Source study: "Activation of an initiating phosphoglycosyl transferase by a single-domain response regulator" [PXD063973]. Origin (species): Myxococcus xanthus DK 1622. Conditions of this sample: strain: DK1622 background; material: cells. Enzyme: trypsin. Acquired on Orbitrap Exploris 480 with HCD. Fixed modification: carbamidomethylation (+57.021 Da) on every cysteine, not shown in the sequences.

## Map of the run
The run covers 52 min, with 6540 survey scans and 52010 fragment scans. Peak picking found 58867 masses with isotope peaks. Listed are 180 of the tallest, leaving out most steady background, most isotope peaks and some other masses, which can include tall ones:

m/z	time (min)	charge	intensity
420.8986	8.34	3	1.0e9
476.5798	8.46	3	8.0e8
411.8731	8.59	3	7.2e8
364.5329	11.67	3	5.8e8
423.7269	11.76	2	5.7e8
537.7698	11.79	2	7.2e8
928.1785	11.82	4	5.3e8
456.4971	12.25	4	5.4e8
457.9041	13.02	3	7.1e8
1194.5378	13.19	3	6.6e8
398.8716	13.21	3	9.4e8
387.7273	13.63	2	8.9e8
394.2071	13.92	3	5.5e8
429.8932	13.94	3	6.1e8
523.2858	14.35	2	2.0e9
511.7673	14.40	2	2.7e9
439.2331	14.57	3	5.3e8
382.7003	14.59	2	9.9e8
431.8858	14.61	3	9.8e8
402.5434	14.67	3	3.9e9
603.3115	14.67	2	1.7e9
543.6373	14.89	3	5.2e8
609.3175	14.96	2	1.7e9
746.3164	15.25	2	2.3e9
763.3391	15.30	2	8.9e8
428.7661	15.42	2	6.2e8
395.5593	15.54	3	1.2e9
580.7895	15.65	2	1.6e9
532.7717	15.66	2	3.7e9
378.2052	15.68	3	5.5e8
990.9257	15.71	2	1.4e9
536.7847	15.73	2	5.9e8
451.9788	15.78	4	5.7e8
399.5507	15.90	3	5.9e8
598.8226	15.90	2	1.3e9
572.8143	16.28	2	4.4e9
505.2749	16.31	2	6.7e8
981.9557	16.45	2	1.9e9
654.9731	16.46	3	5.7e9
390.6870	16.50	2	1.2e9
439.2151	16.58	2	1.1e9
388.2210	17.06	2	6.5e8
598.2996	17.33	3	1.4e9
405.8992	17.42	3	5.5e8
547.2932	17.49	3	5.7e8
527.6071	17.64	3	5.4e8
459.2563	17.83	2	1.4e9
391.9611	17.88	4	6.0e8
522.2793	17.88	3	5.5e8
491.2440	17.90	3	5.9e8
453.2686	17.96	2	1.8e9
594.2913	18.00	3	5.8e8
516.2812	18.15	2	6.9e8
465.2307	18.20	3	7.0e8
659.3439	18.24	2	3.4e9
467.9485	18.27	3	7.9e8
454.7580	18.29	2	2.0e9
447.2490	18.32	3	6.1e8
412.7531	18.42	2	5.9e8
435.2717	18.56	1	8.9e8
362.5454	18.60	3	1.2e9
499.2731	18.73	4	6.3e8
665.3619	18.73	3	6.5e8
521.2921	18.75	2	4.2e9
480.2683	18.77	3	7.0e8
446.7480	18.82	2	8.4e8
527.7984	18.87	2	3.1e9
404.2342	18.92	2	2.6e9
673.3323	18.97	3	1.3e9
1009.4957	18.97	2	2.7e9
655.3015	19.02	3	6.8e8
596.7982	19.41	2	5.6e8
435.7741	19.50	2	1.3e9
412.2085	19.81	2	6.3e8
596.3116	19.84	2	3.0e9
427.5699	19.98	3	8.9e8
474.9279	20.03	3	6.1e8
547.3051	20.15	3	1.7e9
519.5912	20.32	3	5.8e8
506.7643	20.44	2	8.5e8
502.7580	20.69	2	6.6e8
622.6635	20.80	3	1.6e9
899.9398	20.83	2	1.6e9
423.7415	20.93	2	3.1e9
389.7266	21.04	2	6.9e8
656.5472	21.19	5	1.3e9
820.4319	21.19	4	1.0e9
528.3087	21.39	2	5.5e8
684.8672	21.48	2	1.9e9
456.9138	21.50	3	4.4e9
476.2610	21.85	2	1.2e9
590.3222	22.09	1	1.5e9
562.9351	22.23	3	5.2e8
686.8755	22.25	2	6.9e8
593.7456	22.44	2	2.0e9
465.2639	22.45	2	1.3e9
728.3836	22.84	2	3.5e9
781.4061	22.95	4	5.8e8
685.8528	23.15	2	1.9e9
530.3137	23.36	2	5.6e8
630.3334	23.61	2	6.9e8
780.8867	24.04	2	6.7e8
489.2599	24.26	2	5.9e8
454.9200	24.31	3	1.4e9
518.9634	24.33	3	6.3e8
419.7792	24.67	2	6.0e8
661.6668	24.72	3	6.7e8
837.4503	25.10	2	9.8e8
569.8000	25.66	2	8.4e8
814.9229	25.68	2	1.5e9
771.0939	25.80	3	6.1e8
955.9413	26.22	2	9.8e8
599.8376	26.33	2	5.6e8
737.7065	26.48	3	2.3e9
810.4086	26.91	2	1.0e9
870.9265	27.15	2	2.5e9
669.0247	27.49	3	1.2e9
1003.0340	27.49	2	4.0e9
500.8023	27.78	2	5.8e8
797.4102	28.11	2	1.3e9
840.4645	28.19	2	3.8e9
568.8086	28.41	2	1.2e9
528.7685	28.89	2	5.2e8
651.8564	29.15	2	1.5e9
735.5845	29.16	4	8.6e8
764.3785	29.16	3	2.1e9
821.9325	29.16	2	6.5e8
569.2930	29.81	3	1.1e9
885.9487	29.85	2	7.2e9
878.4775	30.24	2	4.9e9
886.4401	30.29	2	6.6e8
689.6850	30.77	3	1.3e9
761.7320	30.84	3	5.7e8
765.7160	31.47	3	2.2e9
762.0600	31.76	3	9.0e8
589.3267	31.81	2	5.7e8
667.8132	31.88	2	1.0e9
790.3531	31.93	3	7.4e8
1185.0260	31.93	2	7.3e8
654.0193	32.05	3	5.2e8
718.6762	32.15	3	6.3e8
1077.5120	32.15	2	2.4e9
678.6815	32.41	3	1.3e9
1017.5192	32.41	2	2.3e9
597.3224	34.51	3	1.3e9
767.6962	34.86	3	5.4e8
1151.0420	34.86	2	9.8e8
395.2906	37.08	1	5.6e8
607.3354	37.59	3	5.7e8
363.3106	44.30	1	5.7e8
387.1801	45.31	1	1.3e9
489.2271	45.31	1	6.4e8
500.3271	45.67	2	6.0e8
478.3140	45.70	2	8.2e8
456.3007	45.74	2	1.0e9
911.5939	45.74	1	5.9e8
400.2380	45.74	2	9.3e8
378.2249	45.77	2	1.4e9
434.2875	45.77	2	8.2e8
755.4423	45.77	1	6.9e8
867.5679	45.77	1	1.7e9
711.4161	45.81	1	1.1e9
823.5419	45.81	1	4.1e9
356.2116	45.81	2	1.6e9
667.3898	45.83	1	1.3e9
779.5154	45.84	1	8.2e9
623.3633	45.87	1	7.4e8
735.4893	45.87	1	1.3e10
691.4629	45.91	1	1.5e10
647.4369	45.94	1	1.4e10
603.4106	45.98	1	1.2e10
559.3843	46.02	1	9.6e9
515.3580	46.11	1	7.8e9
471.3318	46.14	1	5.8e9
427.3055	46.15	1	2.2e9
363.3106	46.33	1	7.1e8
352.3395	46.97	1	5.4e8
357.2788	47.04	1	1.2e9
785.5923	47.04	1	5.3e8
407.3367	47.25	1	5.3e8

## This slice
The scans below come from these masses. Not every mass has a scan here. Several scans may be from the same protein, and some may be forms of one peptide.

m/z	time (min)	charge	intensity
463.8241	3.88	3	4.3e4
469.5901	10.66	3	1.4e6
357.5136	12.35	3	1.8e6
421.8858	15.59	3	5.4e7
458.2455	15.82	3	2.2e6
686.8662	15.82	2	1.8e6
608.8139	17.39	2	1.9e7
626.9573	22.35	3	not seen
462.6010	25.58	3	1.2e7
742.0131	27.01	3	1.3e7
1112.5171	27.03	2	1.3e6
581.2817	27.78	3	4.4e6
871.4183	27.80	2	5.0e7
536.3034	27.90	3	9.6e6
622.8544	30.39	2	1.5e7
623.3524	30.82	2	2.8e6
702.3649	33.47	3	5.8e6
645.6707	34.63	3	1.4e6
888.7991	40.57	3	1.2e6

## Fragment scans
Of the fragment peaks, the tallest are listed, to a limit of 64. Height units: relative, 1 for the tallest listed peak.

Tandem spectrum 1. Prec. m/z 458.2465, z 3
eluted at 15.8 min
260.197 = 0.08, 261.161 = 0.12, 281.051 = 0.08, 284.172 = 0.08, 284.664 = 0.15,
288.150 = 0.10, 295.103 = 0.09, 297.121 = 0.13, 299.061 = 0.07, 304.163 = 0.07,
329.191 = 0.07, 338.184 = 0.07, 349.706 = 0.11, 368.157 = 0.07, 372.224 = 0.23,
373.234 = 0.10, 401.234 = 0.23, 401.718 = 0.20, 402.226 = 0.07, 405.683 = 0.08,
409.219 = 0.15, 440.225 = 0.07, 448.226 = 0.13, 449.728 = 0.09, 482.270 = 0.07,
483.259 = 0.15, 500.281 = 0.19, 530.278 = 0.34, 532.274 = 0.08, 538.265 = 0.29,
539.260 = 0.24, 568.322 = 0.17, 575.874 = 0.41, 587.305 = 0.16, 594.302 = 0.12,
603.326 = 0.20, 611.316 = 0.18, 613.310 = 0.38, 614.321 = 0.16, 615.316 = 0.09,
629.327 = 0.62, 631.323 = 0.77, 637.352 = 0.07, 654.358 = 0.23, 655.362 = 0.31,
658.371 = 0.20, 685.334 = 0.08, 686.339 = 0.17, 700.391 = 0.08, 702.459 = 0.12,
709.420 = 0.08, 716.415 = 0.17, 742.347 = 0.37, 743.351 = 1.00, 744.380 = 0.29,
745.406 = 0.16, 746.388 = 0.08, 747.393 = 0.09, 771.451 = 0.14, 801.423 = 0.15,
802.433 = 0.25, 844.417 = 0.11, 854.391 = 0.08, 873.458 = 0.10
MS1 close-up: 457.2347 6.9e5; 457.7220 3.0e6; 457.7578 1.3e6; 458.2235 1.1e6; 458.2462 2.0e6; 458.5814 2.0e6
Rank 1: RMIETIEQGAPK, probability 0.99
Assigned peaks:
260.197 = 0.08 unassigned, 261.161 = 0.12 unassigned, 281.051 = 0.08 unassigned, 284.172 = 0.08 unassigned, 284.664 = 0.15 unassigned,
288.150 = 0.10 b2, 295.103 = 0.09 unassigned, 297.121 = 0.13 unassigned, 299.061 = 0.07 unassigned, 304.163 = 0.07 unassigned,
329.191 = 0.07 unassigned, 338.184 = 0.07 unassigned, 349.706 = 0.11 unassigned, 368.157 = 0.07 unassigned, 372.224 = 0.23 y4,
373.234 = 0.10 a3, 401.234 = 0.23 b3, 401.718 = 0.20 unassigned, 402.226 = 0.07 unassigned, 405.683 = 0.08 unassigned,
409.219 = 0.15 unassigned, 440.225 = 0.07 unassigned, 448.226 = 0.13 unassigned, 449.728 = 0.09 unassigned, 482.270 = 0.07 unassigned,
483.259 = 0.15 y5-NH3, 500.281 = 0.19 y5, 530.278 = 0.34 b4, 532.274 = 0.08 unassigned, 538.265 = 0.29 unassigned,
539.260 = 0.24 unassigned, 568.322 = 0.17 unassigned, 575.874 = 0.41 unassigned, 587.305 = 0.16 unassigned, 594.302 = 0.12 unassigned,
603.326 = 0.20 a5, 611.316 = 0.18 y6-H2O, 613.310 = 0.38 b5-H2O, 614.321 = 0.16 unassigned, 615.316 = 0.09 unassigned,
629.327 = 0.62 y6, 631.323 = 0.77 b5, 637.352 = 0.07 unassigned, 654.358 = 0.23 unassigned, 655.362 = 0.31 unassigned,
658.371 = 0.20 unassigned, 685.334 = 0.08 unassigned, 686.339 = 0.17 unassigned, 700.391 = 0.08 unassigned, 702.459 = 0.12 unassigned,
709.420 = 0.08 unassigned, 716.415 = 0.17 unassigned, 742.347 = 0.37 unassigned, 743.351 = 1.00 unassigned, 744.380 = 0.29 unassigned,
745.406 = 0.16 unassigned, 746.388 = 0.08 unassigned, 747.393 = 0.09 unassigned, 771.451 = 0.14 unassigned, 801.423 = 0.15 unassigned,
802.433 = 0.25 unassigned, 844.417 = 0.11 unassigned, 854.391 = 0.08 unassigned, 873.458 = 0.10 b7

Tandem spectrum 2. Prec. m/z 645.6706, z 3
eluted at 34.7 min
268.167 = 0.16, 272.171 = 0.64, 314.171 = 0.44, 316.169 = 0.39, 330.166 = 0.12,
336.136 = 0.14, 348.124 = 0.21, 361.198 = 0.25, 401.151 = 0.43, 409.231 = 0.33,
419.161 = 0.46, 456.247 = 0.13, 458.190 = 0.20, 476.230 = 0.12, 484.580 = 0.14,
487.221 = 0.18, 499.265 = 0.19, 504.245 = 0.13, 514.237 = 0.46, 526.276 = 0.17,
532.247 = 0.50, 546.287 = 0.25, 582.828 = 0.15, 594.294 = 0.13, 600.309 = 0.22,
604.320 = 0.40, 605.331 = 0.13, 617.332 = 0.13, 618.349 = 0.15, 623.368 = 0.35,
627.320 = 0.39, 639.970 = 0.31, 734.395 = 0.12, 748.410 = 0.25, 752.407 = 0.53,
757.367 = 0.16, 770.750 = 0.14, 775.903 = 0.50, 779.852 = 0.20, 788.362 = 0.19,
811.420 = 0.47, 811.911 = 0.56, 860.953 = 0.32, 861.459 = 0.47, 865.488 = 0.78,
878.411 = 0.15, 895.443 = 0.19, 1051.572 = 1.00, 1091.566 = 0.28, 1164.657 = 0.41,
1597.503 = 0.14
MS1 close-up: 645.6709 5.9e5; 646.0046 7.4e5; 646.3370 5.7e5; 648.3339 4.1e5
Rank 1: DVVAGEEALWLETLHPR, probability 0.99
Assigned peaks:
268.167 = 0.16 unassigned, 272.171 = 0.64 y2, 314.171 = 0.44 b3, 316.169 = 0.39 unassigned, 330.166 = 0.12 unassigned,
336.136 = 0.14 unassigned, 348.124 = 0.21 unassigned, 361.198 = 0.25 unassigned, 401.151 = 0.43 unassigned, 409.231 = 0.33 y3,
419.161 = 0.46 unassigned, 456.247 = 0.13 unassigned, 458.190 = 0.20 unassigned, 476.230 = 0.12 unassigned, 484.580 = 0.14 unassigned,
487.221 = 0.18 unassigned, 499.265 = 0.19 unassigned, 504.245 = 0.13 unassigned, 514.237 = 0.46 unassigned, 526.276 = 0.17 unassigned,
532.247 = 0.50 unassigned, 546.287 = 0.25 unassigned, 582.828 = 0.15 y9++, 594.294 = 0.13 unassigned, 600.309 = 0.22 unassigned,
604.320 = 0.40 unassigned, 605.331 = 0.13 unassigned, 617.332 = 0.13 unassigned, 618.349 = 0.15 y10++, 623.368 = 0.35 y5,
627.320 = 0.39 unassigned, 639.970 = 0.31 unassigned, 734.395 = 0.12 y6-H2O, 748.410 = 0.25 unassigned, 752.407 = 0.53 y6,
757.367 = 0.16 unassigned, 770.750 = 0.14 unassigned, 775.903 = 0.50 y13++, 779.852 = 0.20 unassigned, 788.362 = 0.19 unassigned,
811.420 = 0.47 y14++, 811.911 = 0.56 unassigned, 860.953 = 0.32 y15++, 861.459 = 0.47 y15++ isotope, 865.488 = 0.78 y7,
878.411 = 0.15 unassigned, 895.443 = 0.19 unassigned, 1051.572 = 1.00 y8, 1091.566 = 0.28 unassigned, 1164.657 = 0.41 y9,
1597.503 = 0.14 unassigned

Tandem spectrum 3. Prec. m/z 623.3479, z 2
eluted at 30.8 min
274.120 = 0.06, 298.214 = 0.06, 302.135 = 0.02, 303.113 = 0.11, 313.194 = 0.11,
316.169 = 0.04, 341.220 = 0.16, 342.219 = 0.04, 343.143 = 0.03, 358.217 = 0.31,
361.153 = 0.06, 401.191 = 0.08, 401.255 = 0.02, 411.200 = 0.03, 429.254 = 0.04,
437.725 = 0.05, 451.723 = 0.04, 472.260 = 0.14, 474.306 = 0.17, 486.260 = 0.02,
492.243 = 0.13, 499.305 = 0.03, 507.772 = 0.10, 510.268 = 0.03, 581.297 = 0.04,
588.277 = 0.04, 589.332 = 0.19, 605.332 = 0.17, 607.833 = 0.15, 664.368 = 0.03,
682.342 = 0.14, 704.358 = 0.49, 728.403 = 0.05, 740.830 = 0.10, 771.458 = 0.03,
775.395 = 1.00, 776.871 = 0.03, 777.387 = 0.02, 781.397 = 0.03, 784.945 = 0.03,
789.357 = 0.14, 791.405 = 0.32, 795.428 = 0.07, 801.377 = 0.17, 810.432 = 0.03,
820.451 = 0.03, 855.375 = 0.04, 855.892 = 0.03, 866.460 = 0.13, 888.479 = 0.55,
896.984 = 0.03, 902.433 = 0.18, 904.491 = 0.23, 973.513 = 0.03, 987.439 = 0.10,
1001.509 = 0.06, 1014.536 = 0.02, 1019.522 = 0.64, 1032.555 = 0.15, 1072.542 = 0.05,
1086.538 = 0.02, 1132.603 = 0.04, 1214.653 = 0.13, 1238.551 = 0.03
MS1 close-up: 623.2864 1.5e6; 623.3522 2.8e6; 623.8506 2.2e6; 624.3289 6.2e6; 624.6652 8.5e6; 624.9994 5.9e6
Rank 1: LLMLAN(deam)DVSLR, probability 0.99
Assigned peaks:
274.120 = 0.06 unassigned, 298.214 = 0.06 unassigned, 302.135 = 0.02 int DVS, 303.113 = 0.11 unassigned, 313.194 = 0.11 unassigned,
316.169 = 0.04 int MLA, 341.220 = 0.16 unassigned, 342.219 = 0.04 unassigned, 343.143 = 0.03 unassigned, 358.217 = 0.31 b3,
361.153 = 0.06 unassigned, 401.191 = 0.08 unassigned, 401.255 = 0.02 unassigned, 411.200 = 0.03 unassigned, 429.254 = 0.04 int LMLA,
437.725 = 0.05 unassigned, 451.723 = 0.04 unassigned, 472.260 = 0.14 unassigned, 474.306 = 0.17 y4, 486.260 = 0.02 unassigned,
492.243 = 0.13 unassigned, 499.305 = 0.03 unassigned, 507.772 = 0.10 unassigned, 510.268 = 0.03 y9++, 581.297 = 0.04 unassigned,
588.277 = 0.04 unassigned, 589.332 = 0.19 y5, 605.332 = 0.17 unassigned, 607.833 = 0.15 unassigned, 664.368 = 0.03 unassigned,
682.342 = 0.14 unassigned, 704.358 = 0.49 y6, 728.403 = 0.05 unassigned, 740.830 = 0.10 unassigned, 771.458 = 0.03 unassigned,
775.395 = 1.00 y7, 776.871 = 0.03 unassigned, 777.387 = 0.02 unassigned, 781.397 = 0.03 unassigned, 784.945 = 0.03 unassigned,
789.357 = 0.14 unassigned, 791.405 = 0.32 unassigned, 795.428 = 0.07 unassigned, 801.377 = 0.17 unassigned, 810.432 = 0.03 unassigned,
820.451 = 0.03 unassigned, 855.375 = 0.04 unassigned, 855.892 = 0.03 unassigned, 866.460 = 0.13 unassigned, 888.479 = 0.55 y8,
896.984 = 0.03 unassigned, 902.433 = 0.18 unassigned, 904.491 = 0.23 unassigned, 973.513 = 0.03 unassigned, 987.439 = 0.10 unassigned,
1001.509 = 0.06 y9-H2O, 1014.536 = 0.02 unassigned, 1019.522 = 0.64 y9, 1032.555 = 0.15 unassigned, 1072.542 = 0.05 unassigned,
1086.538 = 0.02 unassigned, 1132.603 = 0.04 y10, 1214.653 = 0.13 unassigned, 1238.551 = 0.03 unassigned

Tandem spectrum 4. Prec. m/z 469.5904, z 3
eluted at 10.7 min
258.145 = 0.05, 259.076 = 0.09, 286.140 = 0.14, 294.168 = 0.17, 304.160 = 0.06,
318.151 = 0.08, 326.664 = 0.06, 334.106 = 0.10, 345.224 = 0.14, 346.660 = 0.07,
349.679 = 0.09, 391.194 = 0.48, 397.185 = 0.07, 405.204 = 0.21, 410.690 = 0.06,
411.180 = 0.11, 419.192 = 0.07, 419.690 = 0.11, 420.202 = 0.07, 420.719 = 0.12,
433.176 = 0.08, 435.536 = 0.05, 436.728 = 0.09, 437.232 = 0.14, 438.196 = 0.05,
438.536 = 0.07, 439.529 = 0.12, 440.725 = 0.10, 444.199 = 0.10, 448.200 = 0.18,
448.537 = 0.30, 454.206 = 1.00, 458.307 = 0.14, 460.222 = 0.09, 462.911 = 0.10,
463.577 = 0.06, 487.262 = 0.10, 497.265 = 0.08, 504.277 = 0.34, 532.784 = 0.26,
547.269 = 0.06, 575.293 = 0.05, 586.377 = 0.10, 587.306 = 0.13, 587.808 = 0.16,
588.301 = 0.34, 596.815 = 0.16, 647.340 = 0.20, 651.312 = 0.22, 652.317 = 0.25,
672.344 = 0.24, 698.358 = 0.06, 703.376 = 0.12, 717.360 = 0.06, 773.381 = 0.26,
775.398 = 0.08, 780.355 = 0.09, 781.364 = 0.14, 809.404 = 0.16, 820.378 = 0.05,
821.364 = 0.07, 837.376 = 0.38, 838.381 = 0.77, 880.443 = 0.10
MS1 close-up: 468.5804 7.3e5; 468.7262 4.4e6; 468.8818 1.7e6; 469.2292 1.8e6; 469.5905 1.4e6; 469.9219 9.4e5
Rank 1: LTQALAHGQGASPR, probability 0.99
Assigned peaks:
258.145 = 0.05 unassigned, 259.076 = 0.09 unassigned, 286.140 = 0.14 unassigned, 294.168 = 0.17 unassigned, 304.160 = 0.06 unassigned,
318.151 = 0.08 unassigned, 326.664 = 0.06 unassigned, 334.106 = 0.10 unassigned, 345.224 = 0.14 unassigned, 346.660 = 0.07 unassigned,
349.679 = 0.09 unassigned, 391.194 = 0.48 unassigned, 397.185 = 0.07 unassigned, 405.204 = 0.21 y8++, 410.690 = 0.06 unassigned,
411.180 = 0.11 unassigned, 419.192 = 0.07 unassigned, 419.690 = 0.11 unassigned, 420.202 = 0.07 unassigned, 420.719 = 0.12 unassigned,
433.176 = 0.08 unassigned, 435.536 = 0.05 unassigned, 436.728 = 0.09 unassigned, 437.232 = 0.14 unassigned, 438.196 = 0.05 unassigned,
438.536 = 0.07 unassigned, 439.529 = 0.12 unassigned, 440.725 = 0.10 y9++, 444.199 = 0.10 unassigned, 448.200 = 0.18 unassigned,
448.537 = 0.30 unassigned, 454.206 = 1.00 unassigned, 458.307 = 0.14 unassigned, 460.222 = 0.09 unassigned, 462.911 = 0.10 unassigned,
463.577 = 0.06 unassigned, 487.262 = 0.10 y5, 497.265 = 0.08 y10++, 504.277 = 0.34 unassigned, 532.784 = 0.26 y11++,
547.269 = 0.06 unassigned, 575.293 = 0.05 unassigned, 586.377 = 0.10 unassigned, 587.306 = 0.13 unassigned, 587.808 = 0.16 y12-H2O++,
588.301 = 0.34 y12-NH3++, 596.815 = 0.16 y12++, 647.340 = 0.20 y13++, 651.312 = 0.22 unassigned, 652.317 = 0.25 unassigned,
672.344 = 0.24 y7, 698.358 = 0.06 unassigned, 703.376 = 0.12 unassigned, 717.360 = 0.06 unassigned, 773.381 = 0.26 unassigned,
775.398 = 0.08 unassigned, 780.355 = 0.09 unassigned, 781.364 = 0.14 unassigned, 809.404 = 0.16 y8, 820.378 = 0.05 unassigned,
821.364 = 0.07 unassigned, 837.376 = 0.38 unassigned, 838.381 = 0.77 unassigned, 880.443 = 0.10 y9
Probable co-eluting peptide: VGEM(ox)ISER/2 at m/z 468.73, with b3 286.140, y2 304.160, y3 391.194, b4 433.176, y4 504.277, y5 651.312, y6 780.355, y7 837.376

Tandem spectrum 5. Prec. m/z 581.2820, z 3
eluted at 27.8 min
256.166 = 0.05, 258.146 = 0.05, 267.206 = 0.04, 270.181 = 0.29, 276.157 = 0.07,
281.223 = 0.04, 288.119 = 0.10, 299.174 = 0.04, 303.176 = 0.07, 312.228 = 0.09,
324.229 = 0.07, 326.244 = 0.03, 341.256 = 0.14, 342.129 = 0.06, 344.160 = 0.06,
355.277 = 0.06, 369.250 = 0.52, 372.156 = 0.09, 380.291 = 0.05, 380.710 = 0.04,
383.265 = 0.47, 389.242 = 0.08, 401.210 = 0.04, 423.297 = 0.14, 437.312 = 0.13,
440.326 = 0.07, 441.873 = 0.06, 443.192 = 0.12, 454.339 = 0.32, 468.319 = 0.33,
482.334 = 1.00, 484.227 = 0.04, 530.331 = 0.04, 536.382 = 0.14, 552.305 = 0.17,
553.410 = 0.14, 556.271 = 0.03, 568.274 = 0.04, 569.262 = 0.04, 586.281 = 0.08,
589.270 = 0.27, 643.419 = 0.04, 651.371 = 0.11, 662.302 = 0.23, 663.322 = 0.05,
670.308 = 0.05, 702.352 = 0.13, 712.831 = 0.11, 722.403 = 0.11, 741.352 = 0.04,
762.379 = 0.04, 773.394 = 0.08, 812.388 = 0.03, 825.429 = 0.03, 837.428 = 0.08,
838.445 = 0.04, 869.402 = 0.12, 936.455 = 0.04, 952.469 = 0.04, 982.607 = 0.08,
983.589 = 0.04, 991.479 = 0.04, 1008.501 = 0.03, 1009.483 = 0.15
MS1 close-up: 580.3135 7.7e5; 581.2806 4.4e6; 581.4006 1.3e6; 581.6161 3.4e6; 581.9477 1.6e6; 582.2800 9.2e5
Rank 1: FAVTPDELGAAWHDGR, probability 0.90
Assigned peaks:
256.166 = 0.05 unassigned, 258.146 = 0.05 unassigned, 267.206 = 0.04 unassigned, 270.181 = 0.29 unassigned, 276.157 = 0.07 unassigned,
281.223 = 0.04 unassigned, 288.119 = 0.10 unassigned, 299.174 = 0.04 unassigned, 303.176 = 0.07 unassigned, 312.228 = 0.09 unassigned,
324.229 = 0.07 unassigned, 326.244 = 0.03 unassigned, 341.256 = 0.14 unassigned, 342.129 = 0.06 unassigned, 344.160 = 0.06 unassigned,
355.277 = 0.06 unassigned, 369.250 = 0.52 unassigned, 372.156 = 0.09 unassigned, 380.291 = 0.05 unassigned, 380.710 = 0.04 unassigned,
383.265 = 0.47 unassigned, 389.242 = 0.08 unassigned, 401.210 = 0.04 unassigned, 423.297 = 0.14 unassigned, 437.312 = 0.13 unassigned,
440.326 = 0.07 unassigned, 441.873 = 0.06 unassigned, 443.192 = 0.12 unassigned, 454.339 = 0.32 unassigned, 468.319 = 0.33 unassigned,
482.334 = 1.00 unassigned, 484.227 = 0.04 y4, 530.331 = 0.04 unassigned, 536.382 = 0.14 unassigned, 552.305 = 0.17 unassigned,
553.410 = 0.14 unassigned, 556.271 = 0.03 y10++, 568.274 = 0.04 unassigned, 569.262 = 0.04 unassigned, 586.281 = 0.08 unassigned,
589.270 = 0.27 unassigned, 643.419 = 0.04 unassigned, 651.371 = 0.11 unassigned, 662.302 = 0.23 y12++, 663.322 = 0.05 unassigned,
670.308 = 0.05 y5, 702.352 = 0.13 unassigned, 712.831 = 0.11 y13++, 722.403 = 0.11 unassigned, 741.352 = 0.04 y6,
762.379 = 0.04 y14++, 773.394 = 0.08 unassigned, 812.388 = 0.03 y7, 825.429 = 0.03 unassigned, 837.428 = 0.08 unassigned,
838.445 = 0.04 unassigned, 869.402 = 0.12 y8, 936.455 = 0.04 unassigned, 952.469 = 0.04 unassigned, 982.607 = 0.08 unassigned,
983.589 = 0.04 unassigned, 991.479 = 0.04 unassigned, 1008.501 = 0.03 unassigned, 1009.483 = 0.15 unassigned
Probable co-eluting peptide: SEALNAFGNDAVYIEK/3 at m/z 580.95, with y2 276.157, b3 288.119, y3 389.242, y4 552.305, b6 586.281, y5 651.371, y9 1008.501

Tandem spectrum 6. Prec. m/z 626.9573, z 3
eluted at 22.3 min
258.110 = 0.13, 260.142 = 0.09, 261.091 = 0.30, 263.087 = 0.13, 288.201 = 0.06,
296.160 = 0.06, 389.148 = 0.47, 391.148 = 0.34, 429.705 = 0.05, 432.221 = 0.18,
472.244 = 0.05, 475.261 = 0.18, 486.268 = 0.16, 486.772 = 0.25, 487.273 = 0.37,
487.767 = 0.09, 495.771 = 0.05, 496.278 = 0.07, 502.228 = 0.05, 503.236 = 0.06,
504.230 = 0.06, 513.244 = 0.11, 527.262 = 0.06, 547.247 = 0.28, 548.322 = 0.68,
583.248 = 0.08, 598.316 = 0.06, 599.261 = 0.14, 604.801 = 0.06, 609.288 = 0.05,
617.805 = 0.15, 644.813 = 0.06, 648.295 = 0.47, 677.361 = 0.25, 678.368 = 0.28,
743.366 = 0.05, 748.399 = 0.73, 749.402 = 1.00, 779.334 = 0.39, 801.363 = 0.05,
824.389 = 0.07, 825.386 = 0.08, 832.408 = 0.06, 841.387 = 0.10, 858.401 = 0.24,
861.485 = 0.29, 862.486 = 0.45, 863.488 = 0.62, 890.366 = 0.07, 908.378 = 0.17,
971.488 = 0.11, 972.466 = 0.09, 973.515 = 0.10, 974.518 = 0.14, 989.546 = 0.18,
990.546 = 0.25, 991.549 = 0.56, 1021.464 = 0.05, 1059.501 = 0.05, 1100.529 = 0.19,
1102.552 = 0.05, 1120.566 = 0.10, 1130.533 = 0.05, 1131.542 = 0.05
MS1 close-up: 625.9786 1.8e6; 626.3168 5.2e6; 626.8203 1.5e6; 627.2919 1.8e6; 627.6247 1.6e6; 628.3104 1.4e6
Rank 1: MKPGDTIDIEMTDAEGR, probability 0.99
Assigned peaks:
258.110 = 0.13 int AEG, 260.142 = 0.09 b2, 261.091 = 0.30 unassigned, 263.087 = 0.13 unassigned, 288.201 = 0.06 unassigned,
296.160 = 0.06 unassigned, 389.148 = 0.47 unassigned, 391.148 = 0.34 unassigned, 429.705 = 0.05 b8++, 432.221 = 0.18 y4,
472.244 = 0.05 unassigned, 475.261 = 0.18 unassigned, 486.268 = 0.16 unassigned, 486.772 = 0.25 unassigned, 487.273 = 0.37 unassigned,
487.767 = 0.09 unassigned, 495.771 = 0.05 unassigned, 496.278 = 0.07 unassigned, 502.228 = 0.05 y9-H2O++, 503.236 = 0.06 unassigned,
504.230 = 0.06 unassigned, 513.244 = 0.11 unassigned, 527.262 = 0.06 unassigned, 547.247 = 0.28 y5, 548.322 = 0.68 unassigned,
583.248 = 0.08 unassigned, 598.316 = 0.06 unassigned, 599.261 = 0.14 unassigned, 604.801 = 0.06 unassigned, 609.288 = 0.05 unassigned,
617.805 = 0.15 unassigned, 644.813 = 0.06 unassigned, 648.295 = 0.47 y6, 677.361 = 0.25 unassigned, 678.368 = 0.28 unassigned,
743.366 = 0.05 unassigned, 748.399 = 0.73 unassigned, 749.402 = 1.00 unassigned, 779.334 = 0.39 y7, 801.363 = 0.05 y15-H2O++,
824.389 = 0.07 unassigned, 825.386 = 0.08 unassigned, 832.408 = 0.06 unassigned, 841.387 = 0.10 unassigned, 858.401 = 0.24 b8,
861.485 = 0.29 unassigned, 862.486 = 0.45 unassigned, 863.488 = 0.62 unassigned, 890.366 = 0.07 y8-H2O, 908.378 = 0.17 y8,
971.488 = 0.11 b9, 972.466 = 0.09 unassigned, 973.515 = 0.10 unassigned, 974.518 = 0.14 unassigned, 989.546 = 0.18 unassigned,
990.546 = 0.25 unassigned, 991.549 = 0.56 unassigned, 1021.464 = 0.05 y9, 1059.501 = 0.05 unassigned, 1100.529 = 0.19 b10,
1102.552 = 0.05 unassigned, 1120.566 = 0.10 unassigned, 1130.533 = 0.05 unassigned, 1131.542 = 0.05 unassigned

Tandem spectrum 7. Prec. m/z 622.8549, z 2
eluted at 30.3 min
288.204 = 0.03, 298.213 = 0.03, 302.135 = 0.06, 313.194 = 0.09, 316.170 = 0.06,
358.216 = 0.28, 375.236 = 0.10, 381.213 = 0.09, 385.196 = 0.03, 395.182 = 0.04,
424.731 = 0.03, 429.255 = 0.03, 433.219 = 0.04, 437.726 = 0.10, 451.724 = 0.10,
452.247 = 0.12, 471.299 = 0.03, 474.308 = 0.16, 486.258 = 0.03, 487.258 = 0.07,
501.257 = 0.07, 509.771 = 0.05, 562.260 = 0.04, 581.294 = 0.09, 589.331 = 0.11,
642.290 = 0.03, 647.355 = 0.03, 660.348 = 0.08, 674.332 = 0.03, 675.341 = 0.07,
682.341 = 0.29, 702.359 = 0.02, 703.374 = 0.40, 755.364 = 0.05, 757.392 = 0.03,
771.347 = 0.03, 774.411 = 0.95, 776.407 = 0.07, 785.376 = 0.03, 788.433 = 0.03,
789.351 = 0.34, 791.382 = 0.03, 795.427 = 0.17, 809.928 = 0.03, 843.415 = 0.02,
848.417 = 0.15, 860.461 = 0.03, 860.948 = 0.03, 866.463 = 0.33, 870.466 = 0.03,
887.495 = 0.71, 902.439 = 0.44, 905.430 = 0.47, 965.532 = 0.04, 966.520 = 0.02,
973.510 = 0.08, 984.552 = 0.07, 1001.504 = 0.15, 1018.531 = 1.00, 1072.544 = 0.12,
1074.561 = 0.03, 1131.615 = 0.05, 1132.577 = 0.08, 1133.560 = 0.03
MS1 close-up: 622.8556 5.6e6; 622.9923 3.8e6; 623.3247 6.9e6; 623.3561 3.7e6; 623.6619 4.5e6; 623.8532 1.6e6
Relative to scan 3, this peptide measures about 0.99 Da lighter. Shared peaks include that scan's b3, y4 and y5. Shifted by that mass, divided by the ion's charge: scan 3's y6 to 703.374, y7 to 774.411, y8 to 887.495, y9 to 1018.531, y9++ to 509.771.
Rank 1: LLMLANDVSLR, probability 0.99
Assigned peaks:
288.204 = 0.03 y2, 298.213 = 0.03 unassigned, 302.135 = 0.06 int DVS, 313.194 = 0.09 unassigned, 316.170 = 0.06 int MLA,
358.216 = 0.28 b3, 375.236 = 0.10 y3, 381.213 = 0.09 unassigned, 385.196 = 0.03 unassigned, 395.182 = 0.04 unassigned,
424.731 = 0.03 unassigned, 429.255 = 0.03 int LMLA, 433.219 = 0.04 unassigned, 437.726 = 0.10 unassigned, 451.724 = 0.10 unassigned,
452.247 = 0.12 unassigned, 471.299 = 0.03 b4, 474.308 = 0.16 y4, 486.258 = 0.03 unassigned, 487.258 = 0.07 unassigned,
501.257 = 0.07 y9-NH3++, 509.771 = 0.05 y9++, 562.260 = 0.04 unassigned, 581.294 = 0.09 unassigned, 589.331 = 0.11 y5,
642.290 = 0.03 unassigned, 647.355 = 0.03 unassigned, 660.348 = 0.08 unassigned, 674.332 = 0.03 unassigned, 675.341 = 0.07 unassigned,
682.341 = 0.29 unassigned, 702.359 = 0.02 unassigned, 703.374 = 0.40 y6, 755.364 = 0.05 unassigned, 757.392 = 0.03 y7-NH3,
771.347 = 0.03 unassigned, 774.411 = 0.95 y7, 776.407 = 0.07 unassigned, 785.376 = 0.03 unassigned, 788.433 = 0.03 unassigned,
789.351 = 0.34 unassigned, 791.382 = 0.03 unassigned, 795.427 = 0.17 unassigned, 809.928 = 0.03 unassigned, 843.415 = 0.02 unassigned,
848.417 = 0.15 unassigned, 860.461 = 0.03 unassigned, 860.948 = 0.03 unassigned, 866.463 = 0.33 unassigned, 870.466 = 0.03 unassigned,
887.495 = 0.71 y8, 902.439 = 0.44 unassigned, 905.430 = 0.47 unassigned, 965.532 = 0.04 unassigned, 966.520 = 0.02 unassigned,
973.510 = 0.08 unassigned, 984.552 = 0.07 unassigned, 1001.504 = 0.15 y9-NH3, 1018.531 = 1.00 y9, 1072.544 = 0.12 unassigned,
1074.561 = 0.03 unassigned, 1131.615 = 0.05 y10, 1132.577 = 0.08 unassigned, 1133.560 = 0.03 unassigned
Probable co-eluting peptide: FTGRPDDLVALTEAYAK/3 at m/z 622.99, with y3 381.213, y5 581.294, y6 682.341, b7 789.351, y7 795.427, y8 866.463, b8 902.439, y9 965.532, b10 1072.544

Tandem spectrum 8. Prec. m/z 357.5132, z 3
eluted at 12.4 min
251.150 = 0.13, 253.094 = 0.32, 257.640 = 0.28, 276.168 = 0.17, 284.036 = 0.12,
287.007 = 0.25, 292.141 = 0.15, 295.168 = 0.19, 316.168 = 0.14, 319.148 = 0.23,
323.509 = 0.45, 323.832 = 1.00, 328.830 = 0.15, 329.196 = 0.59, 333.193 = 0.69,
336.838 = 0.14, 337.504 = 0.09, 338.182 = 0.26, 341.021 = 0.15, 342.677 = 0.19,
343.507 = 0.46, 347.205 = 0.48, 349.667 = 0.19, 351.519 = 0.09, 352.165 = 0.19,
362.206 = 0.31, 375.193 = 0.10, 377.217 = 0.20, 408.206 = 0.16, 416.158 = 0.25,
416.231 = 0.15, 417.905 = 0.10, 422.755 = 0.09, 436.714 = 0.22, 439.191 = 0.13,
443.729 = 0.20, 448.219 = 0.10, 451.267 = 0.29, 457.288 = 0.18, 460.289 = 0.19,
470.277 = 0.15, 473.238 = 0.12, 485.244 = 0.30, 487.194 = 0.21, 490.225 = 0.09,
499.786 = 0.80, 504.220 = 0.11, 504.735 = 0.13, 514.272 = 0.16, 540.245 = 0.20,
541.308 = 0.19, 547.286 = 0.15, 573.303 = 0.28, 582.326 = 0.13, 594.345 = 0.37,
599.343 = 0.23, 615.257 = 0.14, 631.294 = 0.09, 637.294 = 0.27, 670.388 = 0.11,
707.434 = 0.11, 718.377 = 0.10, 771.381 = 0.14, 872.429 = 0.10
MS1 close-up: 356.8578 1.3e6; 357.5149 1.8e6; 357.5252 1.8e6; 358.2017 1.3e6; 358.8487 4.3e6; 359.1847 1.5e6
Rank 1: TPTSHVDWK, probability 0.90
Assigned peaks:
251.150 = 0.13 unassigned, 253.094 = 0.32 unassigned, 257.640 = 0.28 unassigned, 276.168 = 0.17 unassigned, 284.036 = 0.12 unassigned,
287.007 = 0.25 unassigned, 292.141 = 0.15 unassigned, 295.168 = 0.19 unassigned, 316.168 = 0.14 y2-NH3, 319.148 = 0.23 unassigned,
323.509 = 0.45 unassigned, 323.832 = 1.00 y8+++, 328.830 = 0.15 unassigned, 329.196 = 0.59 unassigned, 333.193 = 0.69 y2,
336.838 = 0.14 unassigned, 337.504 = 0.09 unassigned, 338.182 = 0.26 unassigned, 341.021 = 0.15 unassigned, 342.677 = 0.19 y5++,
343.507 = 0.46 unassigned, 347.205 = 0.48 unassigned, 349.667 = 0.19 unassigned, 351.519 = 0.09 unassigned, 352.165 = 0.19 unassigned,
362.206 = 0.31 unassigned, 375.193 = 0.10 unassigned, 377.217 = 0.20 unassigned, 408.206 = 0.16 unassigned, 416.158 = 0.25 unassigned,
416.231 = 0.15 unassigned, 417.905 = 0.10 unassigned, 422.755 = 0.09 unassigned, 436.714 = 0.22 y7++, 439.191 = 0.13 unassigned,
443.729 = 0.20 unassigned, 448.219 = 0.10 y3, 451.267 = 0.29 unassigned, 457.288 = 0.18 unassigned, 460.289 = 0.19 unassigned,
470.277 = 0.15 unassigned, 473.238 = 0.12 unassigned, 485.244 = 0.30 y8++, 487.194 = 0.21 unassigned, 490.225 = 0.09 unassigned,
499.786 = 0.80 unassigned, 504.220 = 0.11 unassigned, 504.735 = 0.13 unassigned, 514.272 = 0.16 unassigned, 540.245 = 0.20 unassigned,
541.308 = 0.19 unassigned, 547.286 = 0.15 y4, 573.303 = 0.28 unassigned, 582.326 = 0.13 unassigned, 594.345 = 0.37 unassigned,
599.343 = 0.23 unassigned, 615.257 = 0.14 unassigned, 631.294 = 0.09 unassigned, 637.294 = 0.27 unassigned, 670.388 = 0.11 unassigned,
707.434 = 0.11 unassigned, 718.377 = 0.10 unassigned, 771.381 = 0.14 y6, 872.429 = 0.10 y7
Probable co-eluting peptide: IGIM(ox)PGHIHKPGR/4 at m/z 357.95, with y3 329.196, y4 457.288, y5 594.345, y6 707.434

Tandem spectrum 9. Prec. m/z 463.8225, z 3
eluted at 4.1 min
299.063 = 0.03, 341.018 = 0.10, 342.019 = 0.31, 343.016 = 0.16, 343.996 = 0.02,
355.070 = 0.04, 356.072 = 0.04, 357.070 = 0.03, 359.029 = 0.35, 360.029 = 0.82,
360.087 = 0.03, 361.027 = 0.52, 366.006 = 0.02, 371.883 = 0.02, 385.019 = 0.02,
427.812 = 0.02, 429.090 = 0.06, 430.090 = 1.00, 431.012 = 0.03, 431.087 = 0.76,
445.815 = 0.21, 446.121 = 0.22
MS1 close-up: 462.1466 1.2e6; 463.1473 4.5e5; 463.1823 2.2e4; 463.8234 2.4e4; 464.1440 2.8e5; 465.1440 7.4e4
Rank 1: no confident match

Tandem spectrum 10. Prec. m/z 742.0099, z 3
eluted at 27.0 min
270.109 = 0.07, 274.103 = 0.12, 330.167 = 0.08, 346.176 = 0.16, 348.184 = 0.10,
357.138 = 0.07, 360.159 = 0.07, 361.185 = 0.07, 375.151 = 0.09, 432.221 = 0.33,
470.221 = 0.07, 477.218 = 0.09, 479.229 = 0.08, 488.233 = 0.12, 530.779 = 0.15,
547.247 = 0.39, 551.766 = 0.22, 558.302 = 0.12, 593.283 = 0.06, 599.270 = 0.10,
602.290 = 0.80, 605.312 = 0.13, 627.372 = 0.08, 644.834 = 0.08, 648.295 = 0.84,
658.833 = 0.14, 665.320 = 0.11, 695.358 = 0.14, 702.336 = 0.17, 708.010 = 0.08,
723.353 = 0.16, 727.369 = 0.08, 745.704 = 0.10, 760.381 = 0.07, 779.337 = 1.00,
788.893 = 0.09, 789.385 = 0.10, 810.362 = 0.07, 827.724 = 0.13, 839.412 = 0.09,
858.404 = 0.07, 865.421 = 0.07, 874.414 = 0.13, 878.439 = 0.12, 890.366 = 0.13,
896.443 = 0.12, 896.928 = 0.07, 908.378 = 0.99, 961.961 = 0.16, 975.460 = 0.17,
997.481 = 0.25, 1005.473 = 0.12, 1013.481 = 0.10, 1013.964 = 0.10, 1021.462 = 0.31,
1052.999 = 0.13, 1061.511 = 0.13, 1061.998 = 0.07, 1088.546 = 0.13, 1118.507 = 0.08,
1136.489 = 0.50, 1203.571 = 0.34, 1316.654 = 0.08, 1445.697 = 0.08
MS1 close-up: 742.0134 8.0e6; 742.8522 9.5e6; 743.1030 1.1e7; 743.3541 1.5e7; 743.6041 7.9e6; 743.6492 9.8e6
Relative to scan 6, this peptide measures about 345.16 Da heavier. The peaks in common include that scan's y4, y5, y6, y7, y8 and y9. Shifted by that mass, divided by the ion's charge: that scan's b2 to 605.312 (b5 here), b8 to 1203.571 (b11 here), b8++ to 602.290 (b11++ here), b9 to 1316.654 (b12 here), b10 to 1445.697 (b13 here).
Rank 1: TPFMKPGDTIDIEMTDAEGR, probability 0.99
Assigned peaks:
270.109 = 0.07 int PGD, 274.103 = 0.12 unassigned, 330.167 = 0.08 int DTI, 346.176 = 0.16 b3, 348.184 = 0.10 unassigned,
357.138 = 0.07 unassigned, 360.159 = 0.07 unassigned, 361.185 = 0.07 y3, 375.151 = 0.09 unassigned, 432.221 = 0.33 y4,
470.221 = 0.07 unassigned, 477.218 = 0.09 b4, 479.229 = 0.08 b9-H2O++, 488.233 = 0.12 b9++, 530.779 = 0.15 unassigned,
547.247 = 0.39 y5, 551.766 = 0.22 unassigned, 558.302 = 0.12 unassigned, 593.283 = 0.06 b11-H2O++, 599.270 = 0.10 int PGDTID,
602.290 = 0.80 b11++, 605.312 = 0.13 b5, 627.372 = 0.08 unassigned, 644.834 = 0.08 unassigned, 648.295 = 0.84 y6,
658.833 = 0.14 b12++, 665.320 = 0.11 unassigned, 695.358 = 0.14 unassigned, 702.336 = 0.17 unassigned, 708.010 = 0.08 unassigned,
723.353 = 0.16 b13++, 727.369 = 0.08 unassigned, 745.704 = 0.10 unassigned, 760.381 = 0.07 unassigned, 779.337 = 1.00 y7,
788.893 = 0.09 unassigned, 789.385 = 0.10 unassigned, 810.362 = 0.07 y15++, 827.724 = 0.13 unassigned, 839.412 = 0.09 unassigned,
858.404 = 0.07 unassigned, 865.421 = 0.07 unassigned, 874.414 = 0.13 b8, 878.439 = 0.12 unassigned, 890.366 = 0.13 y8-H2O,
896.443 = 0.12 unassigned, 896.928 = 0.07 unassigned, 908.378 = 0.99 y8, 961.961 = 0.16 unassigned, 975.460 = 0.17 b9,
997.481 = 0.25 unassigned, 1005.473 = 0.12 unassigned, 1013.481 = 0.10 unassigned, 1013.964 = 0.10 unassigned, 1021.462 = 0.31 y9,
1052.999 = 0.13 unassigned, 1061.511 = 0.13 unassigned, 1061.998 = 0.07 y19++, 1088.546 = 0.13 b10, 1118.507 = 0.08 unassigned,
1136.489 = 0.50 y10, 1203.571 = 0.34 b11, 1316.654 = 0.08 b12, 1445.697 = 0.08 b13
Probable co-eluting peptide: SGETLDMLQAMNTGHDGSLTTLHANTPR/4 at m/z 742.85, with b3 274.103, b4 375.151, y5 558.302, y6 695.358

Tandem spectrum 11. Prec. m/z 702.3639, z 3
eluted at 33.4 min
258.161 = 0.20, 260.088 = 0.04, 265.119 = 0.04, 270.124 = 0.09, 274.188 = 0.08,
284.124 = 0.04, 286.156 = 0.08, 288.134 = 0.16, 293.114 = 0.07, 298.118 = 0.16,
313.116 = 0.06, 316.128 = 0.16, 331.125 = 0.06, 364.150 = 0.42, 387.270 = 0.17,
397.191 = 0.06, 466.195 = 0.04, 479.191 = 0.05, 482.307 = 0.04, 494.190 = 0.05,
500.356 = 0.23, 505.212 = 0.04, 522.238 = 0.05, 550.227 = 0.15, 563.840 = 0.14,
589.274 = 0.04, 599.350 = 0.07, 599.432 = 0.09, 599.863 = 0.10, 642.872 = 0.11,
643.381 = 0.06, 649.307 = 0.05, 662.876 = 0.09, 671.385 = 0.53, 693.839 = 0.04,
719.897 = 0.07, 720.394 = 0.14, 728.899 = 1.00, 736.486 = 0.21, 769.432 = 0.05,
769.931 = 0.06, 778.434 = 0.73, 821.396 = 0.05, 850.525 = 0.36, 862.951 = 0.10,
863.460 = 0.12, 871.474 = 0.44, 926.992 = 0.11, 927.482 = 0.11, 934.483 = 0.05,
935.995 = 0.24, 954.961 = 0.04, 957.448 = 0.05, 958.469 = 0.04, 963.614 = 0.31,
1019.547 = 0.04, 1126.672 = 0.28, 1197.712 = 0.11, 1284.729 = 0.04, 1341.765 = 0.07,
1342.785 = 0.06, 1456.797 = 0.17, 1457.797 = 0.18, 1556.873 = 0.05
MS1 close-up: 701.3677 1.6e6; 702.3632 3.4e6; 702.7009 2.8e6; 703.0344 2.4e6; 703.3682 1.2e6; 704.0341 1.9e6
Rank 1: AYEWVDGSAYLNHVILVR, probability 0.99
Assigned peaks:
258.161 = 0.20 int WV-CO, 260.088 = 0.04 int DGS, 265.119 = 0.04 int YE-CO, 270.124 = 0.09 unassigned, 274.188 = 0.08 y2,
284.124 = 0.04 unassigned, 286.156 = 0.08 int WV, 288.134 = 0.16 int EW-CO, 293.114 = 0.07 int YE, 298.118 = 0.16 int EW-H2O,
313.116 = 0.06 unassigned, 316.128 = 0.16 int EW, 331.125 = 0.06 int DGSA, 364.150 = 0.42 b3, 387.270 = 0.17 y3,
397.191 = 0.06 unassigned, 466.195 = 0.04 unassigned, 479.191 = 0.05 int YEW, 482.307 = 0.04 y8++, 494.190 = 0.05 unassigned,
500.356 = 0.23 y4, 505.212 = 0.04 unassigned, 522.238 = 0.05 a4, 550.227 = 0.15 b4, 563.840 = 0.14 y9++,
589.274 = 0.04 unassigned, 599.350 = 0.07 unassigned, 599.432 = 0.09 unassigned, 599.863 = 0.10 unassigned, 642.872 = 0.11 y11++,
643.381 = 0.06 unassigned, 649.307 = 0.05 unassigned, 662.876 = 0.09 y12-NH3++, 671.385 = 0.53 y12++, 693.839 = 0.04 unassigned,
719.897 = 0.07 y13-H2O++, 720.394 = 0.14 y13-NH3++, 728.899 = 1.00 y13++, 736.486 = 0.21 y6, 769.432 = 0.05 y14-H2O++,
769.931 = 0.06 y14-H2O++ isotope, 778.434 = 0.73 y14++, 821.396 = 0.05 unassigned, 850.525 = 0.36 y7, 862.951 = 0.10 y15-NH3++,
863.460 = 0.12 y15-NH3++ isotope, 871.474 = 0.44 y15++, 926.992 = 0.11 y16-H2O++, 927.482 = 0.11 y16-NH3++, 934.483 = 0.05 unassigned,
935.995 = 0.24 y16++, 954.961 = 0.04 unassigned, 957.448 = 0.05 unassigned, 958.469 = 0.04 unassigned, 963.614 = 0.31 y8,
1019.547 = 0.04 unassigned, 1126.672 = 0.28 y9, 1197.712 = 0.11 y10, 1284.729 = 0.04 unassigned, 1341.765 = 0.07 y12,
1342.785 = 0.06 unassigned, 1456.797 = 0.17 y13, 1457.797 = 0.18 y13 isotope, 1556.873 = 0.05 unassigned

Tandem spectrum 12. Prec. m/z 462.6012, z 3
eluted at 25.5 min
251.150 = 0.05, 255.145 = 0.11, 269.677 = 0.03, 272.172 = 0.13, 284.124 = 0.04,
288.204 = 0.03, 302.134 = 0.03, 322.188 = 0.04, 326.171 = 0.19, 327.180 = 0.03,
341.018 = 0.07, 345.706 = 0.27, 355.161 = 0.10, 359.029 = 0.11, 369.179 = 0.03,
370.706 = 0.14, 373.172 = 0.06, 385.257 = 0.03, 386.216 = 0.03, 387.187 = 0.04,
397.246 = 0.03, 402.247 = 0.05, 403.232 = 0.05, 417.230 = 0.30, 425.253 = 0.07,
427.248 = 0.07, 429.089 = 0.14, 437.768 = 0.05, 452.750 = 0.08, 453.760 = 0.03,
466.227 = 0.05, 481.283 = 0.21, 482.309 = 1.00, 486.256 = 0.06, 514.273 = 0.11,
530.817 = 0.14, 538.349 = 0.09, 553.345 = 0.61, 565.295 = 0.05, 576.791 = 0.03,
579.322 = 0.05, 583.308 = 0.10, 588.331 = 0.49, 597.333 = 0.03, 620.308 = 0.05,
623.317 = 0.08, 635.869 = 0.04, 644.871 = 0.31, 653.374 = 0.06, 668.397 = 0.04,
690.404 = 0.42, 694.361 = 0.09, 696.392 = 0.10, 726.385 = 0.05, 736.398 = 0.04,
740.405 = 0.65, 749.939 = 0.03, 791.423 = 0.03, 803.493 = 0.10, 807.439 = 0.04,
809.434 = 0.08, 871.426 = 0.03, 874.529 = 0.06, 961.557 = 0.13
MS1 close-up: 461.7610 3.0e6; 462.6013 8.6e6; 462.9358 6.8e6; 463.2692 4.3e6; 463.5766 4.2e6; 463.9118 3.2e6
Rank 1: PLDVSALHAPLPR, probability 0.99
Assigned peaks:
251.150 = 0.05 int LH, 255.145 = 0.11 y2-NH3, 269.677 = 0.03 unassigned, 272.172 = 0.13 y2, 284.124 = 0.04 int DVS-H2O,
288.204 = 0.03 unassigned, 302.134 = 0.03 int DVS, 322.188 = 0.04 int ALH, 326.171 = 0.19 b3, 327.180 = 0.03 unassigned,
341.018 = 0.07 unassigned, 345.706 = 0.27 y6++, 355.161 = 0.10 unassigned, 359.029 = 0.11 unassigned, 369.179 = 0.03 unassigned,
370.706 = 0.14 unassigned, 373.172 = 0.06 int DVSA, 385.257 = 0.03 y3, 386.216 = 0.03 unassigned, 387.187 = 0.04 unassigned,
397.246 = 0.03 unassigned, 402.247 = 0.05 y7++, 403.232 = 0.05 unassigned, 417.230 = 0.30 b8++, 425.253 = 0.07 unassigned,
427.248 = 0.07 unassigned, 429.089 = 0.14 unassigned, 437.768 = 0.05 y8++, 452.750 = 0.08 b9++, 453.760 = 0.03 unassigned,
466.227 = 0.05 unassigned, 481.283 = 0.21 y9++, 482.309 = 1.00 y4, 486.256 = 0.06 unassigned, 514.273 = 0.11 unassigned,
530.817 = 0.14 y10++, 538.349 = 0.09 unassigned, 553.345 = 0.61 y5, 565.295 = 0.05 b6-H2O, 576.791 = 0.03 unassigned,
579.322 = 0.05 y11-H2O++, 583.308 = 0.10 b6, 588.331 = 0.49 y11++, 597.333 = 0.03 b12-H2O++, 620.308 = 0.05 unassigned,
623.317 = 0.08 unassigned, 635.869 = 0.04 y12-H2O++, 644.871 = 0.31 y12++, 653.374 = 0.06 unassigned, 668.397 = 0.04 a7,
690.404 = 0.42 y6, 694.361 = 0.09 unassigned, 696.392 = 0.10 b7, 726.385 = 0.05 unassigned, 736.398 = 0.04 unassigned,
740.405 = 0.65 unassigned, 749.939 = 0.03 unassigned, 791.423 = 0.03 unassigned, 803.493 = 0.10 y7, 807.439 = 0.04 unassigned,
809.434 = 0.08 unassigned, 871.426 = 0.03 unassigned, 874.529 = 0.06 y8, 961.557 = 0.13 y9

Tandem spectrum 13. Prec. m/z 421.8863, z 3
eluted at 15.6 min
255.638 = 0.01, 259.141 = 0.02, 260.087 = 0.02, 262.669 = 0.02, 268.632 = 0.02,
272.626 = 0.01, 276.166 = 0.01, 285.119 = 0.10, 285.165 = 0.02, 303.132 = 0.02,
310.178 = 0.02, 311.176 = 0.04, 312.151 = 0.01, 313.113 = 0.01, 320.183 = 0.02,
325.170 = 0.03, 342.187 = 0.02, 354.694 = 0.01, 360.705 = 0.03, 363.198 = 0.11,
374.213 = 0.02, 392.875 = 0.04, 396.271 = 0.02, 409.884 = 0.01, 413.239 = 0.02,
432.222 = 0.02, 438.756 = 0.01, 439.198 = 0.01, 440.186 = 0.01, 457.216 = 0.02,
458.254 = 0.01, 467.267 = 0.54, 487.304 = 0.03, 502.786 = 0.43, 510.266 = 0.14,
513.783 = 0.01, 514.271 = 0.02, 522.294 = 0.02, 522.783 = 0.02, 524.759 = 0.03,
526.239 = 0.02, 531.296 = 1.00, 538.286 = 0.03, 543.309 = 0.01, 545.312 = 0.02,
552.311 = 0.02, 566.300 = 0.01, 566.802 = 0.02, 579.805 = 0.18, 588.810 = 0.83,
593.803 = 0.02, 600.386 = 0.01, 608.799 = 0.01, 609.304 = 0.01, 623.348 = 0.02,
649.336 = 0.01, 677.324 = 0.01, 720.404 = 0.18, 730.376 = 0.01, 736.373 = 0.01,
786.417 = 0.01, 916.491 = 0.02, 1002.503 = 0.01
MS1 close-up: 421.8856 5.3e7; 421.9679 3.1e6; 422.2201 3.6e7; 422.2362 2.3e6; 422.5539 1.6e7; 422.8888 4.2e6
Rank 1: unassigned

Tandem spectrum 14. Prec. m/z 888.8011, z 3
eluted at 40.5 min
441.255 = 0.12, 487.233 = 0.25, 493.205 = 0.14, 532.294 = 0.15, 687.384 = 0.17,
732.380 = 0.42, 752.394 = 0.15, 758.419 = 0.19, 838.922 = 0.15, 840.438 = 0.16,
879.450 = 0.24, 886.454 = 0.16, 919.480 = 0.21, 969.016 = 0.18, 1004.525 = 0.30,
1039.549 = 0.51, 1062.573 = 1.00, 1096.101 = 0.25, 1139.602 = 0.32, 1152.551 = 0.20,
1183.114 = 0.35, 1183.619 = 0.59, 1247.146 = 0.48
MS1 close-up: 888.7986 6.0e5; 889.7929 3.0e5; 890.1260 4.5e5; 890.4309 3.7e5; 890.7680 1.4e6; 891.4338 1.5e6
Rank 1: not identified

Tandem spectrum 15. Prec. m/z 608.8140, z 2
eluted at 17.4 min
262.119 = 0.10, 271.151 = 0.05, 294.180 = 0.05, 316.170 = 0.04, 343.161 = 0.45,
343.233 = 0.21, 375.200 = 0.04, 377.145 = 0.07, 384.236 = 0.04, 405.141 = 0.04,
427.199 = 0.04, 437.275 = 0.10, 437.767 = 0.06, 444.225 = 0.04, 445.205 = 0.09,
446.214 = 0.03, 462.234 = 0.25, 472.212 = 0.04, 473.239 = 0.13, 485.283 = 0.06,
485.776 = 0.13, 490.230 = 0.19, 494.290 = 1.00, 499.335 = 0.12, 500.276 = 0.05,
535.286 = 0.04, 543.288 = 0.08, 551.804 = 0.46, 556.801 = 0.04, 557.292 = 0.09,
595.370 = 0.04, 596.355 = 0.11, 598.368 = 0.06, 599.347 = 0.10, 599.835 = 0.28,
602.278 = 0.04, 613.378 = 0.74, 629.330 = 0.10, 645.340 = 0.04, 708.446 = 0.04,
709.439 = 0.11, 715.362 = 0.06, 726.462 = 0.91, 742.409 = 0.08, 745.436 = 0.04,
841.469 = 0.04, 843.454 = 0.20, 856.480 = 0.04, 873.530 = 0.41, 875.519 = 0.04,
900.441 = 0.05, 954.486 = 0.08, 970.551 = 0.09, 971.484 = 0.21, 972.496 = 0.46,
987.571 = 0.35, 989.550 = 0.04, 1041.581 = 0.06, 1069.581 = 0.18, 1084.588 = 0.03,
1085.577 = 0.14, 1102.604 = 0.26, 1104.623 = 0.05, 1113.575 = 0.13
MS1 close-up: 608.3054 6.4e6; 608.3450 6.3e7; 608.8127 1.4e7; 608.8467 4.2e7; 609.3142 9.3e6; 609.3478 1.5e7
Rank 1: MIETIEQGAPK, probability 0.90
Assigned peaks:
262.119 = 0.10 unassigned, 271.151 = 0.05 unassigned, 294.180 = 0.05 unassigned, 316.170 = 0.04 unassigned, 343.161 = 0.45 unassigned,
343.233 = 0.21 unassigned, 375.200 = 0.04 unassigned, 377.145 = 0.07 unassigned, 384.236 = 0.04 unassigned, 405.141 = 0.04 unassigned,
427.199 = 0.04 unassigned, 437.275 = 0.10 unassigned, 437.767 = 0.06 unassigned, 444.225 = 0.04 unassigned, 445.205 = 0.09 unassigned,
446.214 = 0.03 unassigned, 462.234 = 0.25 unassigned, 472.212 = 0.04 unassigned, 473.239 = 0.13 unassigned, 485.283 = 0.06 unassigned,
485.776 = 0.13 unassigned, 490.230 = 0.19 unassigned, 494.290 = 1.00 unassigned, 499.335 = 0.12 unassigned, 500.276 = 0.05 y5,
535.286 = 0.04 unassigned, 543.288 = 0.08 y10++, 551.804 = 0.46 unassigned, 556.801 = 0.04 unassigned, 557.292 = 0.09 unassigned,
595.370 = 0.04 unassigned, 596.355 = 0.11 unassigned, 598.368 = 0.06 unassigned, 599.347 = 0.10 unassigned, 599.835 = 0.28 unassigned,
602.278 = 0.04 unassigned, 613.378 = 0.74 unassigned, 629.330 = 0.10 y6, 645.340 = 0.04 unassigned, 708.446 = 0.04 unassigned,
709.439 = 0.11 unassigned, 715.362 = 0.06 unassigned, 726.462 = 0.91 unassigned, 742.409 = 0.08 y7, 745.436 = 0.04 unassigned,
841.469 = 0.04 unassigned, 843.454 = 0.20 y8, 856.480 = 0.04 unassigned, 873.530 = 0.41 unassigned, 875.519 = 0.04 unassigned,
900.441 = 0.05 unassigned, 954.486 = 0.08 y9-H2O, 970.551 = 0.09 unassigned, 971.484 = 0.21 unassigned, 972.496 = 0.46 y9,
987.571 = 0.35 unassigned, 989.550 = 0.04 unassigned, 1041.581 = 0.06 unassigned, 1069.581 = 0.18 unassigned, 1084.588 = 0.03 unassigned,
1085.577 = 0.14 y10, 1102.604 = 0.26 unassigned, 1104.623 = 0.05 unassigned, 1113.575 = 0.13 unassigned
Probable co-eluting peptide: LDNFINRPVK/2 at m/z 608.35, with b3 343.161, y3 343.233, b4 490.230, y4 499.335, y5 613.378, y6 726.462, y7 873.530, y8 987.571, b9 1069.581, y9 1102.604

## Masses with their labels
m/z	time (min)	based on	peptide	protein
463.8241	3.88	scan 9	unknown	-
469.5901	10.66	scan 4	LTQALAHGQGASPR	Polyketide synthase type I (Q1D4F0)
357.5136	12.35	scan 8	TPTSHVDWK	Polyketide synthase type I (Q1D4F0)
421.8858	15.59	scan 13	unknown	-
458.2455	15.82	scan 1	RMIETIEQGAPK	Fumarylacetoacetate hydrolase (Q1CYQ0)
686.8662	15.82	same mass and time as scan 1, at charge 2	RMIETIEQGAPK	Fumarylacetoacetate hydrolase (Q1CYQ0)
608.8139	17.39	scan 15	MIETIEQGAPK	Fumarylacetoacetate hydrolase (Q1CYQ0)
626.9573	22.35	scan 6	MKPGDTIDIEMTDAEGR	Fumarylacetoacetate hydrolase (Q1CYQ0)
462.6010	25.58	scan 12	PLDVSALHAPLPR	Fumarylacetoacetate hydrolase (Q1CYQ0)
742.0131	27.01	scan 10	TPFMKPGDTIDIEMTDAEGR	Fumarylacetoacetate hydrolase (Q1CYQ0)
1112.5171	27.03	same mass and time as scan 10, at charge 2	TPFMKPGDTIDIEMTDAEGR	Fumarylacetoacetate hydrolase (Q1CYQ0)
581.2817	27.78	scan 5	FAVTPDELGAAWHDGR	Fumarylacetoacetate hydrolase (Q1CYQ0)
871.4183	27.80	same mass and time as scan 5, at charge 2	FAVTPDELGAAWHDGR	Fumarylacetoacetate hydrolase (Q1CYQ0)
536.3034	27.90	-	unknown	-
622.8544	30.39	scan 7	LLMLANDVSLR	Fumarylacetoacetate hydrolase (Q1CYQ0)
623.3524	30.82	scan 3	LLMLAN(deam)DVSLR	Fumarylacetoacetate hydrolase (Q1CYQ0)
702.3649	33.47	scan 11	AYEWVDGSAYLNHVILVR	Fumarylacetoacetate hydrolase (Q1CYQ0)
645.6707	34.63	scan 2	DVVAGEEALWLETLHPR	Polyketide synthase type I (Q1D4F0)
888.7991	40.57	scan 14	unknown	-

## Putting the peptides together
- Scans 1, 3, 5, 6, 7, 10, 11, 12 and 15: 8 peptides of Fumarylacetoacetate hydrolase (MXAN_6349, Q1CYQ0). These scans cover residues 65-95, 164-174, 199-214 and 281-312 of its 326 residues.
- Scans 2, 4 and 8: 3 peptides of Polyketide synthase type I (MXAN_4298, Q1D4F0). These scans cover residues 413-421, 844-860 and 1344-1357 of its 1853 residues.